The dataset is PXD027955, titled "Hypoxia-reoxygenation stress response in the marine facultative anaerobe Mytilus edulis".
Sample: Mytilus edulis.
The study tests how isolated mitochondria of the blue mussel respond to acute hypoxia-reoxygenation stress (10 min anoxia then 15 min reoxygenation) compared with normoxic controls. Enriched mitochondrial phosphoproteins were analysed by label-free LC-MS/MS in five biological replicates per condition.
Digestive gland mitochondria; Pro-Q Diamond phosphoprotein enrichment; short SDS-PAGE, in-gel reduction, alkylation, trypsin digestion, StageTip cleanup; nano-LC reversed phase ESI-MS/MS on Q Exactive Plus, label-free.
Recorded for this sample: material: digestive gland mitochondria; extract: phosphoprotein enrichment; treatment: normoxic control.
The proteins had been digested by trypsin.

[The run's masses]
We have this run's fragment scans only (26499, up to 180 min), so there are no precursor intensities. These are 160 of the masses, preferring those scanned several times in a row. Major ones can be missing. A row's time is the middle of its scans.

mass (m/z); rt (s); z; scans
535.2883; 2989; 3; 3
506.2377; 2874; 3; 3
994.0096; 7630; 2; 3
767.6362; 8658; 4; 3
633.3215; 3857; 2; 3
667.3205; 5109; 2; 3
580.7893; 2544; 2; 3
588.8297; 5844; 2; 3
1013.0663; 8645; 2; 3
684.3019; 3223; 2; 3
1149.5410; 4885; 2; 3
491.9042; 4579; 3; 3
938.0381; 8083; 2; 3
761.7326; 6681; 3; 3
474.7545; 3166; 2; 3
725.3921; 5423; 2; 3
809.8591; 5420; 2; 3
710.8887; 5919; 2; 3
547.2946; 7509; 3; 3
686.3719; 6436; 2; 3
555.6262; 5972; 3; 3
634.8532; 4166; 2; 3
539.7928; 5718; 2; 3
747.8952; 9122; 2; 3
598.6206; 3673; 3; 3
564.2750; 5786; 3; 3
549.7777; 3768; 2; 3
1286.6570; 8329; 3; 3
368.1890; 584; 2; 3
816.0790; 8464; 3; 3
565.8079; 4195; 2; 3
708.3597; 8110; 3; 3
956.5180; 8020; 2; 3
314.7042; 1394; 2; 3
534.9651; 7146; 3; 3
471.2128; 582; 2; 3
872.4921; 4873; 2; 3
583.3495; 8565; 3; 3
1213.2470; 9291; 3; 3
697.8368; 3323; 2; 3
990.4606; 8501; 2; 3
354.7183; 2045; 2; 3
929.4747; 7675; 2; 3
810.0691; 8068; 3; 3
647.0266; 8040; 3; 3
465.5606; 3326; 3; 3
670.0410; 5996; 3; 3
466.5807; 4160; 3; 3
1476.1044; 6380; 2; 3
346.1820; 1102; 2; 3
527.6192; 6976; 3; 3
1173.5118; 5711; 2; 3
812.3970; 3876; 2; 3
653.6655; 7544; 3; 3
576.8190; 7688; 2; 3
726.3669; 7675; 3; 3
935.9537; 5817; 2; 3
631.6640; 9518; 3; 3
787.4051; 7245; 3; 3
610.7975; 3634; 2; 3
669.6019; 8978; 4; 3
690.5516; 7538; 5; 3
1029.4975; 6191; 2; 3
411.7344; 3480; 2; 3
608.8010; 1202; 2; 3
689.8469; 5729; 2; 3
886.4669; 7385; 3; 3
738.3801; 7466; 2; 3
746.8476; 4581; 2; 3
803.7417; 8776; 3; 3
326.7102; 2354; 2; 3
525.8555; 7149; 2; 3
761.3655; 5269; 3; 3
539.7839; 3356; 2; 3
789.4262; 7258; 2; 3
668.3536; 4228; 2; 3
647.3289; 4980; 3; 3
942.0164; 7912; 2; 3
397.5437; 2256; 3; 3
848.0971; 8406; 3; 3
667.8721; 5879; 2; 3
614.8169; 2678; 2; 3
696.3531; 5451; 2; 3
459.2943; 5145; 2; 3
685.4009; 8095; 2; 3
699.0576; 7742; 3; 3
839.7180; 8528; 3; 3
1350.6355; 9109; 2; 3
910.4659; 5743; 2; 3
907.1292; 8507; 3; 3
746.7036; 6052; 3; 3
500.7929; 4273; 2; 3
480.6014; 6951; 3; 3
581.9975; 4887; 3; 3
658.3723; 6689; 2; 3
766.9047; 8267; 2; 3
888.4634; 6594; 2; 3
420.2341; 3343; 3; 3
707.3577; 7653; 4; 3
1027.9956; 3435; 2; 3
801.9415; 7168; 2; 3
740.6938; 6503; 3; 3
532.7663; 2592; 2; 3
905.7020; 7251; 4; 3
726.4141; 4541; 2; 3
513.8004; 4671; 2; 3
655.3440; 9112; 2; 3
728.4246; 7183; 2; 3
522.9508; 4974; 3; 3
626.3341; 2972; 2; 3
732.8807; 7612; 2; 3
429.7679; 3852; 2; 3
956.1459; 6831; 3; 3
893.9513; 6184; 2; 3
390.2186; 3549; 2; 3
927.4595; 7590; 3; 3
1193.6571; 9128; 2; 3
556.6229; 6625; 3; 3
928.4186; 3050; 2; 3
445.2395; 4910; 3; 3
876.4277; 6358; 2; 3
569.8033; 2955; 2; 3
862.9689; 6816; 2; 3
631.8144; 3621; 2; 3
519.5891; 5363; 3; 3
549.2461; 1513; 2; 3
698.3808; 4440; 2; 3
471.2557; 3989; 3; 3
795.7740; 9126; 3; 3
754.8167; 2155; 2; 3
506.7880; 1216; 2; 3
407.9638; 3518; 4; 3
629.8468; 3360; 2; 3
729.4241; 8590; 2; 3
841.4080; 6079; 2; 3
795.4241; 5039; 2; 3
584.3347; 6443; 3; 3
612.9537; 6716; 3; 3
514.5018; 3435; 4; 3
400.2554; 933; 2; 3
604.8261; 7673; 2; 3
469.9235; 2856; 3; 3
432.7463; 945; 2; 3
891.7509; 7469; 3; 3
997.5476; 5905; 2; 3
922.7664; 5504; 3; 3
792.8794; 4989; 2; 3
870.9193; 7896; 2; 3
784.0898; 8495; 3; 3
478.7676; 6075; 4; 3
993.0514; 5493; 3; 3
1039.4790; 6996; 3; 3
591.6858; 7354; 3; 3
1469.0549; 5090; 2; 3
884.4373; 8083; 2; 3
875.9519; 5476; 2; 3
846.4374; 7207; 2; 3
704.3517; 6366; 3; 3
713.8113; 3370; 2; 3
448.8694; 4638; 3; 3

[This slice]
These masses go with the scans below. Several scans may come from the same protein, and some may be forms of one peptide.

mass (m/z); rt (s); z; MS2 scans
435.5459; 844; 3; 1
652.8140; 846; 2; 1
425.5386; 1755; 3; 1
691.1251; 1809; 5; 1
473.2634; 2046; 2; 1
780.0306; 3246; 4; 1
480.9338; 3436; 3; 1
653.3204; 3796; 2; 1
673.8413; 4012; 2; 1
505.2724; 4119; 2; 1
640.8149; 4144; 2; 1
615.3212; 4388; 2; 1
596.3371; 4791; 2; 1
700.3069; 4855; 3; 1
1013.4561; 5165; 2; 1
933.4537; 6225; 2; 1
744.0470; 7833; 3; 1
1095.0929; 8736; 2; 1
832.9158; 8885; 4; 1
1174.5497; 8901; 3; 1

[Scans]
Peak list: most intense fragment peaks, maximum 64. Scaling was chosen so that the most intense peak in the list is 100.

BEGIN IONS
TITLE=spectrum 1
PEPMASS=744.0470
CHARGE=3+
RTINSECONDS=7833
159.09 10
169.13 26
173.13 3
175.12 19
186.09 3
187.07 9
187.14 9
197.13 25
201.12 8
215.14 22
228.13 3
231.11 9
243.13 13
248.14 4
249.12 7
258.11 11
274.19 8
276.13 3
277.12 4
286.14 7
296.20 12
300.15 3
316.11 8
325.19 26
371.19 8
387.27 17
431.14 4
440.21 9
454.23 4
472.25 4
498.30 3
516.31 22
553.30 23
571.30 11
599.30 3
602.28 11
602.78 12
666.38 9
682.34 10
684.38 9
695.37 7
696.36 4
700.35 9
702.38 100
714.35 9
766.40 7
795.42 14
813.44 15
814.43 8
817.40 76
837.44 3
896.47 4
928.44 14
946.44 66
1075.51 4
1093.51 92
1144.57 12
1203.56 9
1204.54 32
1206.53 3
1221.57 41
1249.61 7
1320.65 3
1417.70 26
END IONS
Fragment annotation: nothing assigned
Match: not identified

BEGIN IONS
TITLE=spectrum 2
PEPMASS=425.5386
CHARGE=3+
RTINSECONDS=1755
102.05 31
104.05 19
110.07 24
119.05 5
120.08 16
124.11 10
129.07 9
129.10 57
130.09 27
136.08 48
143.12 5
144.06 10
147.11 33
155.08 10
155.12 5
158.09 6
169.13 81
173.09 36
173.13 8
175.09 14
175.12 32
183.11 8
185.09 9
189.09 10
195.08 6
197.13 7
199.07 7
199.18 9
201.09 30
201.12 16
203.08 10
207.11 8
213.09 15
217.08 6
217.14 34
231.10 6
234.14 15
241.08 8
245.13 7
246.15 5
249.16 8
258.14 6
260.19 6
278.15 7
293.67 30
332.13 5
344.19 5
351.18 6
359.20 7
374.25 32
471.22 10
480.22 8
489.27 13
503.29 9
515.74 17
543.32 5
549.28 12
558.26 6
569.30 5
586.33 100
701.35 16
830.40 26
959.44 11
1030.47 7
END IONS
Fragment annotation: 175.12 (y1 +R) | 246.15 (y2 +A) | 374.25 (y3 +K) | 489.27 (y4 +D) | 586.33 (y5 +P) | 293.67 (y5++) | 701.35 (y6 +D) | 351.18 (y6++) | 830.40 (y7 +E) | 959.44 (y8 +E) | 480.22 (y8++) | 1030.47 (y9 +A) | 515.74 (y9++) | 245.13 (b2 +LM) | 158.09 (y1-NH3) | 569.30 (y5-NH3) | 471.22 (y8-H2O++) | 217.14 (a2) | 332.13 (int. MAE) | 102.05 (imm(E)) | 104.05 (imm(M))
Match: LMAEEDPDKAR
Probability correct: 0.99
From: PAT complex subunit CCDC47 (MEDL_14961, A0A8S3QXI2)

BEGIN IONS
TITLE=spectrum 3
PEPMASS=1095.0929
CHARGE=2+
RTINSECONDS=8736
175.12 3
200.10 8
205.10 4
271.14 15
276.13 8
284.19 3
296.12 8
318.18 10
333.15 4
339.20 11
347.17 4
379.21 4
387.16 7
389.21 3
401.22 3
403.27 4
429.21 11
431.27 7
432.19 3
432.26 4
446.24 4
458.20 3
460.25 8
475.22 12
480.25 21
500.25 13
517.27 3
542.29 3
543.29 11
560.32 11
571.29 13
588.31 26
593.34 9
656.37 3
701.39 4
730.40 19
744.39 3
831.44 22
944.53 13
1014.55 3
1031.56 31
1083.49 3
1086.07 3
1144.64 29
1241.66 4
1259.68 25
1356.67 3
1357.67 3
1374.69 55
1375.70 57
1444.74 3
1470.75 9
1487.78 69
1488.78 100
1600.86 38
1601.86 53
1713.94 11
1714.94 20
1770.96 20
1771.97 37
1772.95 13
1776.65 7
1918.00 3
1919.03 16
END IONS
Fragment annotation: nothing assigned
Match: unassigned

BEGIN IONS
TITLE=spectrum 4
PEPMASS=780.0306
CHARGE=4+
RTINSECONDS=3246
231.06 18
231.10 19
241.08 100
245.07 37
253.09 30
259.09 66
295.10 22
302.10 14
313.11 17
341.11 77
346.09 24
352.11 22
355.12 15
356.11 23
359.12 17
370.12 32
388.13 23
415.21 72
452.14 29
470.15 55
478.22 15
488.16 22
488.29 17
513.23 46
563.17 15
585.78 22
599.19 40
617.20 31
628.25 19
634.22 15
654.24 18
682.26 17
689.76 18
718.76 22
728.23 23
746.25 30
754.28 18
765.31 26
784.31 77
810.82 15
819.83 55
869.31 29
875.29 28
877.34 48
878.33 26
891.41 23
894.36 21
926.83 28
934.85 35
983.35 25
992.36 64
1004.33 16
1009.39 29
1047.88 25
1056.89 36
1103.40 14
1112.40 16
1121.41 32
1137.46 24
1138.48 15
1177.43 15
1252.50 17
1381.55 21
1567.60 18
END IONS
Fragment annotation: nothing assigned
Match: unassigned

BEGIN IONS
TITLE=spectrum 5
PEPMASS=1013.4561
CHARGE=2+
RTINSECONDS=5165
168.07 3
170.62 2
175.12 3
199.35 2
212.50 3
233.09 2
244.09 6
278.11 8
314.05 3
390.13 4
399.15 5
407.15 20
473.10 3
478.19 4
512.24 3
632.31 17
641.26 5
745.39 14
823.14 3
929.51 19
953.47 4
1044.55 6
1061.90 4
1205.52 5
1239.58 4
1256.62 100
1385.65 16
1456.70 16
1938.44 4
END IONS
Fragment annotation: 175.12 (y1 +R) | 632.31 (y7) | 745.39 (y8 +L) | 929.51 (y10 +AI) | 1044.55 (y11 +D) | 1256.62 (y13 +PD) | 1385.65 (y14 +E) | 1456.70 (y15 +A) | 278.11 (b2 +YN) | 407.15 (b3 +E) | 641.26 (b5 +YA) | 1239.58 (y13-NH3) | 390.13 (b3-NH3) | 244.09 (int. NE) | 399.15 (int. PDDA)
Match: YNEYAEPDDAILGGAGSQR
Probability correct: 0.99
From: Uncharacterized protein (MEDL_62037, A0A8S3UXP8)

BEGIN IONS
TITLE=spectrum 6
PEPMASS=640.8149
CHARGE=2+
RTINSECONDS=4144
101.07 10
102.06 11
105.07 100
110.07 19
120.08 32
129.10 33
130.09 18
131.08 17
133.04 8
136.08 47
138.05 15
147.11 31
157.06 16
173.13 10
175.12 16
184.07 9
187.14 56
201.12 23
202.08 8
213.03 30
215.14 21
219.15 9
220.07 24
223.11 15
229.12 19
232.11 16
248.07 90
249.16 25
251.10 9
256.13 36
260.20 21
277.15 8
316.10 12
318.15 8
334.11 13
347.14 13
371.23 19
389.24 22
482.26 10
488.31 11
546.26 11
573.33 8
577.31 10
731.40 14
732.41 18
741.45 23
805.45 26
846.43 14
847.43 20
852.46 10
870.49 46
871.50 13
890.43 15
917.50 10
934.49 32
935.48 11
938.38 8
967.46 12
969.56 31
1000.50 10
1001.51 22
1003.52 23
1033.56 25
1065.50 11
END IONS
Fragment annotation: 147.11 (y1 +K) | 260.20 (y2 +L) | 389.24 (y3 +E) | 488.31 (y4 +V) | 805.45 (y7 +GM[Oxidation]L) | 934.49 (y8 +E) | 1033.56 (y9 +V) | 248.07 (b2 +SC[Carbamidomethyl]) | 347.14 (b3 +V) | 129.10 (y1-H2O) | 130.09 (y1-NH3) | 371.23 (y3-H2O) | 731.40 (y6-NH3) | 741.45 (y7-CH4SO) | 870.49 (y8-CH4SO) | 969.56 (y9-CH4SO) | 220.07 (a2) | 316.10 (int. EGM[Oxidation]-H2O) | 318.15 (int. GM[Oxidation]L) | 334.11 (int. EGM[Oxidation]) | 102.06 (imm(E)) | 133.04 (imm(C(cam)))
Match: SC[Carbamidomethyl]VEGM[Oxidation]LVELK
Probability correct: 0.99
From: PAT complex subunit CCDC47 (MEDL_14961, A0A8S3QXI2)

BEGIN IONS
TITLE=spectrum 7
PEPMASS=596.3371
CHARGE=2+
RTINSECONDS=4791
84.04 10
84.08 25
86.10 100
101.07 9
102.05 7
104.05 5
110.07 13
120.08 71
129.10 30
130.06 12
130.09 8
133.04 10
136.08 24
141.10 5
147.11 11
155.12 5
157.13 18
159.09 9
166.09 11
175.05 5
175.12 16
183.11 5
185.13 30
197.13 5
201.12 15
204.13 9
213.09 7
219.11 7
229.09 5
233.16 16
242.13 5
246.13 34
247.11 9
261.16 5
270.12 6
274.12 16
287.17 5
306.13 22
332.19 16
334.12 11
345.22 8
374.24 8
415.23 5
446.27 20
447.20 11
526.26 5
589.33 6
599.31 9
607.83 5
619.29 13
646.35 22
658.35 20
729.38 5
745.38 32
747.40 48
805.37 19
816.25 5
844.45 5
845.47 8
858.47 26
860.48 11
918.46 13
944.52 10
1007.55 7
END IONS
Fragment annotation: 147.11 (y1 +K) | 204.13 (y2 +G) | 374.24 (y4 +GL) | 589.33 (y7 +GGT) | 646.35 (y8 +G) | 747.40 (y9 +T) | 860.48 (y10 +I) | 1007.55 (y11 +F) | 185.13 (b2 +IA) | 332.19 (b3 +F) | 129.10 (y1-H2O) | 130.09 (y1-NH3) | 729.38 (y9-H2O) | 157.13 (a2) | 84.08 (imm(K-NH3)) | 86.10 (imm(L/I)) | 120.08 (imm(F))
Match: IAFITGGGTGLGK
Probability correct: 0.99
From: DECR1 (MEDL_25847, A0A8S3S4K5)

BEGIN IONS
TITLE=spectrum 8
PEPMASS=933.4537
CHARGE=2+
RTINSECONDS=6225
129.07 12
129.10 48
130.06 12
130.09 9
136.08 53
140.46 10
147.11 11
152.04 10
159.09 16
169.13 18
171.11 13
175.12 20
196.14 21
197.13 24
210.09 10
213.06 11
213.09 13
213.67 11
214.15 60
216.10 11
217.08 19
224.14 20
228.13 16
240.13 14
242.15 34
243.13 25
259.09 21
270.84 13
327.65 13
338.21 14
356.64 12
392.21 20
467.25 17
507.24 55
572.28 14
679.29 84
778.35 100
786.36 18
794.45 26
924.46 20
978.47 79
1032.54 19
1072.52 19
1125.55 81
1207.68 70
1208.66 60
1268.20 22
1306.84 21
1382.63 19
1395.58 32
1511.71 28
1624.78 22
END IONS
Fragment annotation: 147.11 (y1 +K) | 392.21 (y4 +GTS) | 507.24 (y5 +D) | 679.29 (y7 +GD) | 778.35 (y8 +V) | 978.47 (y10 +SI) | 1125.55 (y11 +F) | 1382.63 (y13 +EQ) | 1511.71 (y14 +E) | 1624.78 (y15 +L) | 242.15 (b2 +QI) | 129.10 (y1-H2O) | 130.09 (y1-NH3) | 224.14 (b2-H2O) | 338.21 (b3-NH3) | 467.25 (b4-NH3) | 214.15 (a2) | 924.46 (p-H2O++) | 243.13 (int. LE) | 259.09 (int. EE)
Match: QILEEQFSIVGDDGTSK
Probability correct: 0.90
From: PAT complex subunit CCDC47 (MEDL_14961, A0A8S3QXI2)

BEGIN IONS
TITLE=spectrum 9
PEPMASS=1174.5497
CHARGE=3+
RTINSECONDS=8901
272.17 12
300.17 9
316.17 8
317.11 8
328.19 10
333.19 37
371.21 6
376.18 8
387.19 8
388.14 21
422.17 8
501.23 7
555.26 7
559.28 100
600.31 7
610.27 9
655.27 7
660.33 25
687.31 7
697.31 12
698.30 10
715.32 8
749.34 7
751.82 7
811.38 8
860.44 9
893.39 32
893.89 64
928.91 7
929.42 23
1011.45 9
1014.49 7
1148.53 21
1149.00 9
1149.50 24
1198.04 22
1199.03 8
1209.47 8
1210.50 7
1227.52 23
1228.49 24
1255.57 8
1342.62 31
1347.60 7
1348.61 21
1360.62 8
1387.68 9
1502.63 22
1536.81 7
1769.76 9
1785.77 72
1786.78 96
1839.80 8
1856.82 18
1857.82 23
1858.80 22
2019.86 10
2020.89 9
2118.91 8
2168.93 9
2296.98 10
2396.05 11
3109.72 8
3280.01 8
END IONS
Fragment annotation: 333.19 (y2 +WK) | 559.28 (y4 +PE) | 660.33 (y5 +T) | 860.44 (y7 +SL) | 1148.53 (y9 +C[Carbamidomethyl]Q) | 1342.62 (y11 +GH) | 1502.63 (y12 +C[Carbamidomethyl]) | 751.82 (y12++) | 1785.77 (y14 +PW) | 893.39 (y14++) | 1856.82 (y15 +A) | 928.91 (y15++) | 2019.86 (y16 +Y) | 1198.04 (y19++ +VEF) | 1347.60 (y21++ +WI) | 328.19 (b3 +EVV) | 715.32 (b7) | 1014.49 (b9 +LW) | 316.17 (y2-NH3) | 1839.80 (y15-NH3) | 697.31 (b7-H2O) | 698.30 (b7-NH3) | 811.38 (b8-NH3) | 272.17 (int. LW-CO) | 300.17 (int. LW) | 317.11 (int. NSD) | 371.21 (int. ALW) | 376.18 (int. VEF) | 387.19 (int. SDAL) | 388.14 (int. NSDA) | 893.89 (y14++ isotope) | 1786.78 (y14 isotope) | 1857.82 (y15 isotope)
Match: EVVNSDALWIVEFYAPWC[Carbamidomethyl]GHC[Carbamidomethyl]QSLTPEWK
Probability correct: 0.99
From: PDIA6 (MEDL_3784, A0A8S3Q0E7)

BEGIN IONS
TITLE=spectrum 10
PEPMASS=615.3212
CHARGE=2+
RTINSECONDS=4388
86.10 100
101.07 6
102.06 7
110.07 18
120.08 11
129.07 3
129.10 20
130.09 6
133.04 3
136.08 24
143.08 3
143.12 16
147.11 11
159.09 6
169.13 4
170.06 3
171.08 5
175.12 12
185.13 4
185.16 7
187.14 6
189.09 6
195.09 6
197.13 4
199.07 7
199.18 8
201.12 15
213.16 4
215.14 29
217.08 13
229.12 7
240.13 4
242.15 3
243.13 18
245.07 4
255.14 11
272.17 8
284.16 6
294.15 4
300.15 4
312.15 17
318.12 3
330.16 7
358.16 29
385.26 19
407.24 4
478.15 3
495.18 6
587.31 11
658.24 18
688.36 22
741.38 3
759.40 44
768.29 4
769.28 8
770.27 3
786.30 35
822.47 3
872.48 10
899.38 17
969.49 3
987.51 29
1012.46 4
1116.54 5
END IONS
Fragment annotation: 175.12 (y1 +R) | 272.17 (y2 +P) | 385.26 (y3 +L) | 587.31 (y5 +SD) | 688.36 (y6 +T) | 759.40 (y7 +A) | 872.48 (y8 +I) | 987.51 (y9 +D) | 1116.54 (y10 +E) | 243.13 (b2 +LE) | 358.16 (b3 +D) | 255.14 (y2-NH3) | 741.38 (y7-H2O) | 215.14 (a2) | 330.16 (a3) | 171.08 (int. TS-H2O) | 185.13 (int. IA) | 189.09 (int. TS) | 201.12 (int. DI-CO) | 217.08 (int. ED-CO) | 229.12 (int. DI) | 245.07 (int. ED) | 300.15 (int. DIA) | 86.10 (imm(L/I)) | 102.06 (imm(E))
Match: LEDIATSDLPR
Probability correct: 0.99
From: DNA polymerase subunit gamma-1 (MEDL_34650, A0A8S3SMI3)

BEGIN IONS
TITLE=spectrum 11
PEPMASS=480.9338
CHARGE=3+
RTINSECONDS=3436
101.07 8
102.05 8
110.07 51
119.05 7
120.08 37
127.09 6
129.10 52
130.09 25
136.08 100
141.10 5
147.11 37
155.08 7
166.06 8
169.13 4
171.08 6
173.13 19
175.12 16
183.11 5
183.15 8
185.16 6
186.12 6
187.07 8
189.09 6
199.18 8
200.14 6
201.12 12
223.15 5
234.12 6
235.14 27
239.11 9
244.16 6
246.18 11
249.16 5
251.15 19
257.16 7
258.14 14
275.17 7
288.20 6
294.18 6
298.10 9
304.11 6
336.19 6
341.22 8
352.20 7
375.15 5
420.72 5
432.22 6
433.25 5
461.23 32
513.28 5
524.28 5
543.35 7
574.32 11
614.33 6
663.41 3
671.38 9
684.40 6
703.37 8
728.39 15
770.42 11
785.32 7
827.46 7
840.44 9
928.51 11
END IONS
Fragment annotation: 147.11 (y1 +K) | 275.17 (y2 +Q) | 461.23 (y4 +GE) | 574.32 (y5 +I) | 671.38 (y6 +P) | 336.19 (y6++) | 728.39 (y7 +G) | 827.46 (y8 +V) | 928.51 (y9 +T) | 513.28 (b4) | 614.33 (b5 +T) | 770.42 (b7 +VG) | 129.10 (y1-H2O) | 130.09 (y1-NH3) | 257.16 (y2-H2O) | 258.14 (y2-NH3) | 524.28 (y10-H2O++) | 235.14 (a2) | 127.09 (int. GP-CO) | 155.08 (int. GP) | 173.13 (int. TV-CO) | 183.11 (int. TV-H2O) | 187.07 (int. GE) | 201.12 (int. TV) | 223.15 (int. IH-CO) | 239.11 (int. HT) | 251.15 (int. IH) | 352.20 (int. IHT) | 101.07 (imm(Q)) | 102.05 (imm(E)) | 110.07 (imm(H)) | 136.08 (imm(Y))
Match: YVIHTVGPIGEQK
Probability correct: 0.99
From: MACROD (MEDL_42945, A0A8S3TII8)

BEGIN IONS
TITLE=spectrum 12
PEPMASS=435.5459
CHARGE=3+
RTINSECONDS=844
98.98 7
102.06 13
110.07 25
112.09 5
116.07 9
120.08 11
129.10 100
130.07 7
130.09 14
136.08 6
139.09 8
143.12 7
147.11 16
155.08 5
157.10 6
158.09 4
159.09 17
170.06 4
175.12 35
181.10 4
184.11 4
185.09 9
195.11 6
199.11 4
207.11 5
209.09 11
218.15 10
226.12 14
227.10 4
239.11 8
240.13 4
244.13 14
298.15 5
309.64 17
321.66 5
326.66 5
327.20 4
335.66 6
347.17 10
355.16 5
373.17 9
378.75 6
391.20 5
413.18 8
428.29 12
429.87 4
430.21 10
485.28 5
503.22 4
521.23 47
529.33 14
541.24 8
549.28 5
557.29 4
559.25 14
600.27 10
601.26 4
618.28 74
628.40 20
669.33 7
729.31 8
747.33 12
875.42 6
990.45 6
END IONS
Fragment annotation: 175.12 (y1 +R) | 347.17 (y3 +GD) | 521.23 (y5 +SS) | 618.28 (y6 +P) | 309.64 (y6++) | 747.33 (y7 +E) | 875.42 (y8 +K) | 990.45 (y9 +D) | 158.09 (b2++ +KW) | 430.21 (b3 +D) | 209.09 (y4-NH3++) | 503.22 (y5-H2O) | 600.27 (y6-H2O) | 601.26 (y6-NH3) | 729.31 (y7-H2O) | 298.15 (b2-NH3) | 413.18 (b3-NH3) | 669.33 (b5-H2O) | 335.66 (b5-NH3++) | 429.87 (p-NH3+++) | 157.10 (int. PS-CO) | 185.09 (int. PS) | 199.11 (int. EP-CO) | 227.10 (int. EP) | 244.13 (int. DK) | 355.16 (int. DKE-H2O) | 373.17 (int. DKE) | 559.25 (int. WDKE) | 102.06 (imm(E)) | 112.09 (imm(R-NH3)) | 159.09 (imm(W))
Match: KWDKEPSSGDR
Probability correct: 0.99
From: EEF2 (MEDL_35982, A0A8S3SWV3)

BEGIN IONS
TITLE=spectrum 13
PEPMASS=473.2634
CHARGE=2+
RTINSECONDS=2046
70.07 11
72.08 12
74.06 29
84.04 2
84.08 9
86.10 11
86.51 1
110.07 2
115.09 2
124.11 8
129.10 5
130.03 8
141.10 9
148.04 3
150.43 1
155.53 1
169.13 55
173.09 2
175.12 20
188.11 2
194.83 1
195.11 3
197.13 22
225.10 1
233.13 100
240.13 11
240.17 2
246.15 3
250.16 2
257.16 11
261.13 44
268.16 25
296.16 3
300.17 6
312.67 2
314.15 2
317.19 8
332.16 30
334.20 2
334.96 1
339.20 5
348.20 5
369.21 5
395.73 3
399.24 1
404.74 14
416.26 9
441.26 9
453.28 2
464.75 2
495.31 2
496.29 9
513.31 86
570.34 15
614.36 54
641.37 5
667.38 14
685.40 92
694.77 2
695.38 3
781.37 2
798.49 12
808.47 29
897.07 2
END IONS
Fragment annotation: nothing assigned
Match: unknown

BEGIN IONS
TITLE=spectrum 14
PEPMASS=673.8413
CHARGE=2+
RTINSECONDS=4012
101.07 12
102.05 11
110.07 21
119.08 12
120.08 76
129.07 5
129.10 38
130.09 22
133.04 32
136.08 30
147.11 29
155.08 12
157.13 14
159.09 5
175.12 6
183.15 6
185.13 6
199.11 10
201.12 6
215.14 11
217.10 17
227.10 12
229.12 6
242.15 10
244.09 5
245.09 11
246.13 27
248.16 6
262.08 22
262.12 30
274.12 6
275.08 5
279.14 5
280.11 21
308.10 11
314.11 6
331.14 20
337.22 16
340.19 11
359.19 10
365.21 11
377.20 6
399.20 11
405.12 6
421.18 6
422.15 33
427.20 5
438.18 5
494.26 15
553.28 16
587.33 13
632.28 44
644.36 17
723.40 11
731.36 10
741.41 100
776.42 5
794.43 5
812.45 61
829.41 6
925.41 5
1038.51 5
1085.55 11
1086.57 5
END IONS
Fragment annotation: 147.11 (y1 +K) | 248.16 (y2 +T) | 377.20 (y3 +E) | 587.33 (y5 +PI) | 644.36 (y6 +G) | 741.41 (y7 +P) | 812.45 (y8 +A) | 262.12 (b2 +FN) | 422.15 (b3 +C[Carbamidomethyl]) | 129.10 (y1-H2O) | 130.09 (y1-NH3) | 359.19 (y3-H2O) | 723.40 (y7-H2O) | 794.43 (y8-H2O) | 245.09 (b2-NH3) | 405.12 (b3-NH3) | 155.08 (int. PG) | 157.13 (int. IA-CO) | 185.13 (int. IA) | 246.13 (int. C[Carbamidomethyl]I-CO) | 274.12 (int. C[Carbamidomethyl]I) | 275.08 (int. NC[Carbamidomethyl]) | 340.19 (int. PIE) | 365.21 (int. PGPI) | 494.26 (int. PGPIE) | 102.05 (imm(E)) | 120.08 (imm(F)) | 133.04 (imm(C(cam)))
Match: FNC[Carbamidomethyl]IAPGPIETK
Probability correct: 0.99
From: DECR1 (MEDL_25847, A0A8S3S4K5)

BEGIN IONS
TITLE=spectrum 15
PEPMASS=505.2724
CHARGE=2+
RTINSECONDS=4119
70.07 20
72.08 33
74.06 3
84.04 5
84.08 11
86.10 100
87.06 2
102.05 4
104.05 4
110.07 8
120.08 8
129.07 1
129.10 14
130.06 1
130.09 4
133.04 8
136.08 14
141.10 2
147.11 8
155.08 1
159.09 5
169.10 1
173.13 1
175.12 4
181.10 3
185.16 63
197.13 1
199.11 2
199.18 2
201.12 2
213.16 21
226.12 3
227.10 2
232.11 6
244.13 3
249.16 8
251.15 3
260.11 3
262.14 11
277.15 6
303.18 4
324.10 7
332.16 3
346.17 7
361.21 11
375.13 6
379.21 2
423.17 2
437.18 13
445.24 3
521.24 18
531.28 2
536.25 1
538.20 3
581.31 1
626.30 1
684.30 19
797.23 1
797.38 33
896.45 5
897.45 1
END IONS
Fragment annotation: 147.11 (y1 +K) | 262.14 (y2 +D) | 361.21 (y3 +V) | 521.24 (y4 +C[Carbamidomethyl]) | 684.30 (y5 +Y) | 797.38 (y6 +L) | 896.45 (y7 +V) | 213.16 (b2 +LV) | 129.10 (y1-H2O) | 130.09 (y1-NH3) | 244.13 (y2-H2O) | 185.16 (a2) | 232.11 (int. C[Carbamidomethyl]V-CO) | 249.16 (int. LY-CO) | 260.11 (int. C[Carbamidomethyl]V) | 277.15 (int. LY) | 324.10 (int. YC[Carbamidomethyl]) | 375.13 (int. C[Carbamidomethyl]VD) | 423.17 (int. YC[Carbamidomethyl]V) | 437.18 (int. LYC[Carbamidomethyl]) | 536.25 (int. VLYC[Carbamidomethyl]) | 538.20 (int. YC[Carbamidomethyl]VD) | 72.08 (imm(V)) | 84.08 (imm(K-NH3)) | 86.10 (imm(L/I)) | 133.04 (imm(C(cam))) | 136.08 (imm(Y))
Match: LVLYC[Carbamidomethyl]VDK
Probability correct: 0.99
From: PAT complex subunit CCDC47 (MEDL_14961, A0A8S3QXI2)

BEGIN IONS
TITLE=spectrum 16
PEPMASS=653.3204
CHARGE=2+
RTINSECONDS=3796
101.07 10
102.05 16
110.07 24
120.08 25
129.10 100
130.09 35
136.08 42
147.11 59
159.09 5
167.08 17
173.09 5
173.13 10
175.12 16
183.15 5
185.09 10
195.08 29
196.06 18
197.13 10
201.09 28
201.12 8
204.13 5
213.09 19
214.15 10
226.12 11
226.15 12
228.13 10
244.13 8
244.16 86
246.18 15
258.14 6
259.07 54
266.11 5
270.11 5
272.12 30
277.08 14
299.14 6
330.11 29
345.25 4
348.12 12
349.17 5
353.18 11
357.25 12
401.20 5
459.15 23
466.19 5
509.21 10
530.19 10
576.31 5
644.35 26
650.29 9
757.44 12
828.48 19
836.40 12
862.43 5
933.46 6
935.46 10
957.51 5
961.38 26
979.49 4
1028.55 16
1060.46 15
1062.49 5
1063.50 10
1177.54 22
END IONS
Fragment annotation: 147.11 (y1 +K) | 246.18 (y2 +V) | 345.25 (y3 +V) | 933.46 (y8) | 1177.54 (y10 +DE) | 244.13 (b2 +KD) | 961.38 (b8) | 1060.46 (b9 +V) | 129.10 (y1-H2O) | 130.09 (y1-NH3) | 226.12 (b2-H2O) | 102.05 (imm(E)) | 159.09 (imm(W))
Match: KDEGEWTDVVK
Probability correct: 0.99
From: Eukaryotic translation initiation factor 3 subunit C (MEDL_54855, A0A8S3UKB2)

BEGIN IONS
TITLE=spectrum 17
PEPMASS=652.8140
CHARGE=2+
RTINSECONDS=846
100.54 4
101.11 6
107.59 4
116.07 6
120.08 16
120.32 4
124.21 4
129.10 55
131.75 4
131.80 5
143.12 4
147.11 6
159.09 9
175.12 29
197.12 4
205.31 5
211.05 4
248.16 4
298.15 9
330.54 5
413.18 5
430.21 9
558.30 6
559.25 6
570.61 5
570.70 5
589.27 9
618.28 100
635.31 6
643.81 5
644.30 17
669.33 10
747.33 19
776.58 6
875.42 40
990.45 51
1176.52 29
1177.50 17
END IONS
Same neutral mass as scan 12, in a different charge state and at about the same time. Recurring here: that scan's b3, y1, y6, y7, y8 and y9.
Fragment annotation: 175.12 (y1 +R) | 618.28 (y6) | 747.33 (y7 +E) | 875.42 (y8 +K) | 990.45 (y9 +D) | 1176.52 (y10 +W) | 430.21 (b3 +KWD) | 558.30 (b4 +K) | 298.15 (b2-NH3) | 413.18 (b3-NH3) | 669.33 (b5-H2O) | 101.11 (a1) | 643.81 (p-H2O++) | 644.30 (p-NH3++) | 559.25 (int. WDKE) | 159.09 (imm(W))
Match: KWDKEPSSGDR
Probability correct: 0.99
From: EEF2 (MEDL_35982, A0A8S3SWV3)

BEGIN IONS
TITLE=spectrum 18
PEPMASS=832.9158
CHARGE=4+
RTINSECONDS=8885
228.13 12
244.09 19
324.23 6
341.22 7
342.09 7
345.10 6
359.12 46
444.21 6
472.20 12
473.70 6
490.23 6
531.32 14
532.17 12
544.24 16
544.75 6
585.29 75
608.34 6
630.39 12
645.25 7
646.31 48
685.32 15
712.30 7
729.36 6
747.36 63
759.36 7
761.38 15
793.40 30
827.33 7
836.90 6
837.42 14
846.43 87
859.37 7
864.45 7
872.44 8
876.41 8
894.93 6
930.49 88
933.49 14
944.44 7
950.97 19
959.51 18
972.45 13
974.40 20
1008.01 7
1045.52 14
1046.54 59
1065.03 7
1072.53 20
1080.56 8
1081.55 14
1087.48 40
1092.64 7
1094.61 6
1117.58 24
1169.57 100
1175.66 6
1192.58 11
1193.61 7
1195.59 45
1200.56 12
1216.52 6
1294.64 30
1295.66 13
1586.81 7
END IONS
Fragment annotation: 531.32 (y5) | 630.39 (y6 +V) | 933.49 (y9 +SSE) | 1080.56 (y10 +F) | 1195.59 (y11 +D) | 793.40 (y15++) | 836.90 (y16++ +S) | 950.97 (y18++ +ID) | 712.30 (b6) | 827.33 (b7 +D) | 974.40 (b8 +F) | 1087.48 (b9 +L) | 544.24 (b9++) | 1200.56 (b10 +I) | 341.22 (int. LIN) | 490.23 (int. NDFL)
Match: DPDNRNDFLINLIDSPGHVDFSSEVTAALR with an M+1 precursor
Probability correct: 0.80
Competing matches: DPDNRNDFLIN[Deamidated]LIDSPGHVDFSSEVTAALR - 0.05
From: EEF2 (MEDL_35982, A0A8S3SWV3)

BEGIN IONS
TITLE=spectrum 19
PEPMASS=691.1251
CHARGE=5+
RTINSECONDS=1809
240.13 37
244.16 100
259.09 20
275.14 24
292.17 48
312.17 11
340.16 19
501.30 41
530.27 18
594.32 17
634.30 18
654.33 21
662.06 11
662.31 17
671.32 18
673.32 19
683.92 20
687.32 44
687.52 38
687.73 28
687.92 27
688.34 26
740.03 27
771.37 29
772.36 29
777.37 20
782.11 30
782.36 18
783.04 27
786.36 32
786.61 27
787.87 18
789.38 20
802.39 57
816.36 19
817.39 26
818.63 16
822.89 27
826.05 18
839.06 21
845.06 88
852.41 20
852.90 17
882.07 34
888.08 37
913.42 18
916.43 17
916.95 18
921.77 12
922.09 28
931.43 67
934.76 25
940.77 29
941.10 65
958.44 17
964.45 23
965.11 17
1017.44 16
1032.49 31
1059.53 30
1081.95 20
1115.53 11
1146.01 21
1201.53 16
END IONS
Fragment annotation: nothing assigned
Match: no confident match

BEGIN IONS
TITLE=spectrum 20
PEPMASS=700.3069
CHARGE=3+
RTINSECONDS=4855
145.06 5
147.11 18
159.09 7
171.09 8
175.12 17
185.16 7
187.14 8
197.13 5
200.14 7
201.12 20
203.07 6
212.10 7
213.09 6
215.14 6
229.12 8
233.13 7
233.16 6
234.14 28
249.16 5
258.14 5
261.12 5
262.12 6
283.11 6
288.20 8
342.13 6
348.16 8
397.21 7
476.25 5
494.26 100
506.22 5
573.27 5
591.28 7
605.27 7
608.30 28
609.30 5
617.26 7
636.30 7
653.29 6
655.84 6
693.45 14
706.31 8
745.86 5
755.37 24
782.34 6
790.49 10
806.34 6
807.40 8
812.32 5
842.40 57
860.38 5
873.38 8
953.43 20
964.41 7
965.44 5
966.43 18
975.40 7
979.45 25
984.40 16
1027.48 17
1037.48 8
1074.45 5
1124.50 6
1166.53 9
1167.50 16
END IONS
Fragment annotation: 147.11 (y1 +K) | 234.14 (y2 +S) | 397.21 (y3 +Y) | 494.26 (y4 +P) | 608.30 (y5 +N) | 755.37 (y6 +F) | 842.40 (y7 +S) | 1027.48 (y9 +GQ) | 506.22 (b4) | 653.29 (b5 +F) | 782.34 (b6 +E) | 984.40 (b8 +SD) | 476.25 (y4-H2O) | 591.28 (y5-NH3) | 953.43 (y8-NH3) | 145.06 (int. SG) | 203.07 (int. SD) | 212.10 (int. NP) | 233.13 (int. PY-CO) | 261.12 (int. PY) | 262.12 (int. FN) | 348.16 (int. PYS)
Match: FKDDFESDSGQSFNPYSK with an M+1 precursor
Probability correct: 0.99
From: Uncharacterized protein (MEDL_62037, A0A8S3UXP8)

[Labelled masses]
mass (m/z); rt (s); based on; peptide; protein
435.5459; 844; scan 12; KWDKEPSSGDR; EEF2 (A0A8S3SWV3)
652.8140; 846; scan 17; KWDKEPSSGDR; EEF2 (A0A8S3SWV3)
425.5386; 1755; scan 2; LMAEEDPDKAR; PAT complex subunit CCDC47 (A0A8S3QXI2)
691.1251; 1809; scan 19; no label; -
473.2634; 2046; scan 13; no label; -
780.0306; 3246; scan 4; no label; -
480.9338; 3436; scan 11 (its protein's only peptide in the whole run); YVIHTVGPIGEQK; MACROD (A0A8S3TII8) (rests on one peptide)
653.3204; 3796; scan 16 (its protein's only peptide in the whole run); KDEGEWTDVVK; Eukaryotic translation initiation factor 3 subunit C (A0A8S3UKB2) (rests on one peptide)
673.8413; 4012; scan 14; FNC[Carbamidomethyl]IAPGPIETK; DECR1 (A0A8S3S4K5)
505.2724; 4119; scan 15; LVLYC[Carbamidomethyl]VDK; PAT complex subunit CCDC47 (A0A8S3QXI2)
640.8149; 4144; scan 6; SC[Carbamidomethyl]VEGM[Oxidation]LVELK; PAT complex subunit CCDC47 (A0A8S3QXI2)
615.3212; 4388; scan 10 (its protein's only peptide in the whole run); LEDIATSDLPR; DNA polymerase subunit gamma-1 (A0A8S3SMI3) (rests on one peptide)
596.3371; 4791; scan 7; IAFITGGGTGLGK; DECR1 (A0A8S3S4K5)
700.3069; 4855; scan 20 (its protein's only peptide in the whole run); FKDDFESDSGQSFNPYSK with an M+1 precursor; Uncharacterized protein (A0A8S3UXP8) (rests on one peptide)
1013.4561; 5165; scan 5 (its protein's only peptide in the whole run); YNEYAEPDDAILGGAGSQR; Uncharacterized protein (A0A8S3UXP8) (rests on one peptide)
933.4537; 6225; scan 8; QILEEQFSIVGDDGTSK; PAT complex subunit CCDC47 (A0A8S3QXI2)
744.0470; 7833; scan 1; no label; -
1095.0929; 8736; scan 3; no label; -
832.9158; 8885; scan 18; DPDNRNDFLINLIDSPGHVDFSSEVTAALR with an M+1 precursor (uncertain); EEF2 (A0A8S3SWV3)
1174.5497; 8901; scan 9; EVVNSDALWIVEFYAPWC[Carbamidomethyl]GHC[Carbamidomethyl]QSLTPEWK; PDIA6 (A0A8S3Q0E7)

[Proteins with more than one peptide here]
- Scans 2, 6, 8 and 15: 4 peptides of PAT complex subunit CCDC47 (MEDL_14961, A0A8S3QXI2). These scans cover residues 32-48, 71-81, 240-247 and 299-309 of its 335 residues.
- Scans 5 and 20: 2 peptides of Uncharacterized protein (MEDL_62037, A0A8S3UXP8). These scans cover residues 262-279 and 441-459 of its 766 residues.
- Scans 7 and 14: 2 peptides of DECR1 (MEDL_25847, A0A8S3S4K5). These scans cover residues 62-74 and 236-247 of its 336 residues.
- Scans 12, 17 and 18: 2 peptides of EEF2 (MEDL_35982, A0A8S3SWV3). These scans cover residues 72-101 and 239-249 of its 533 residues.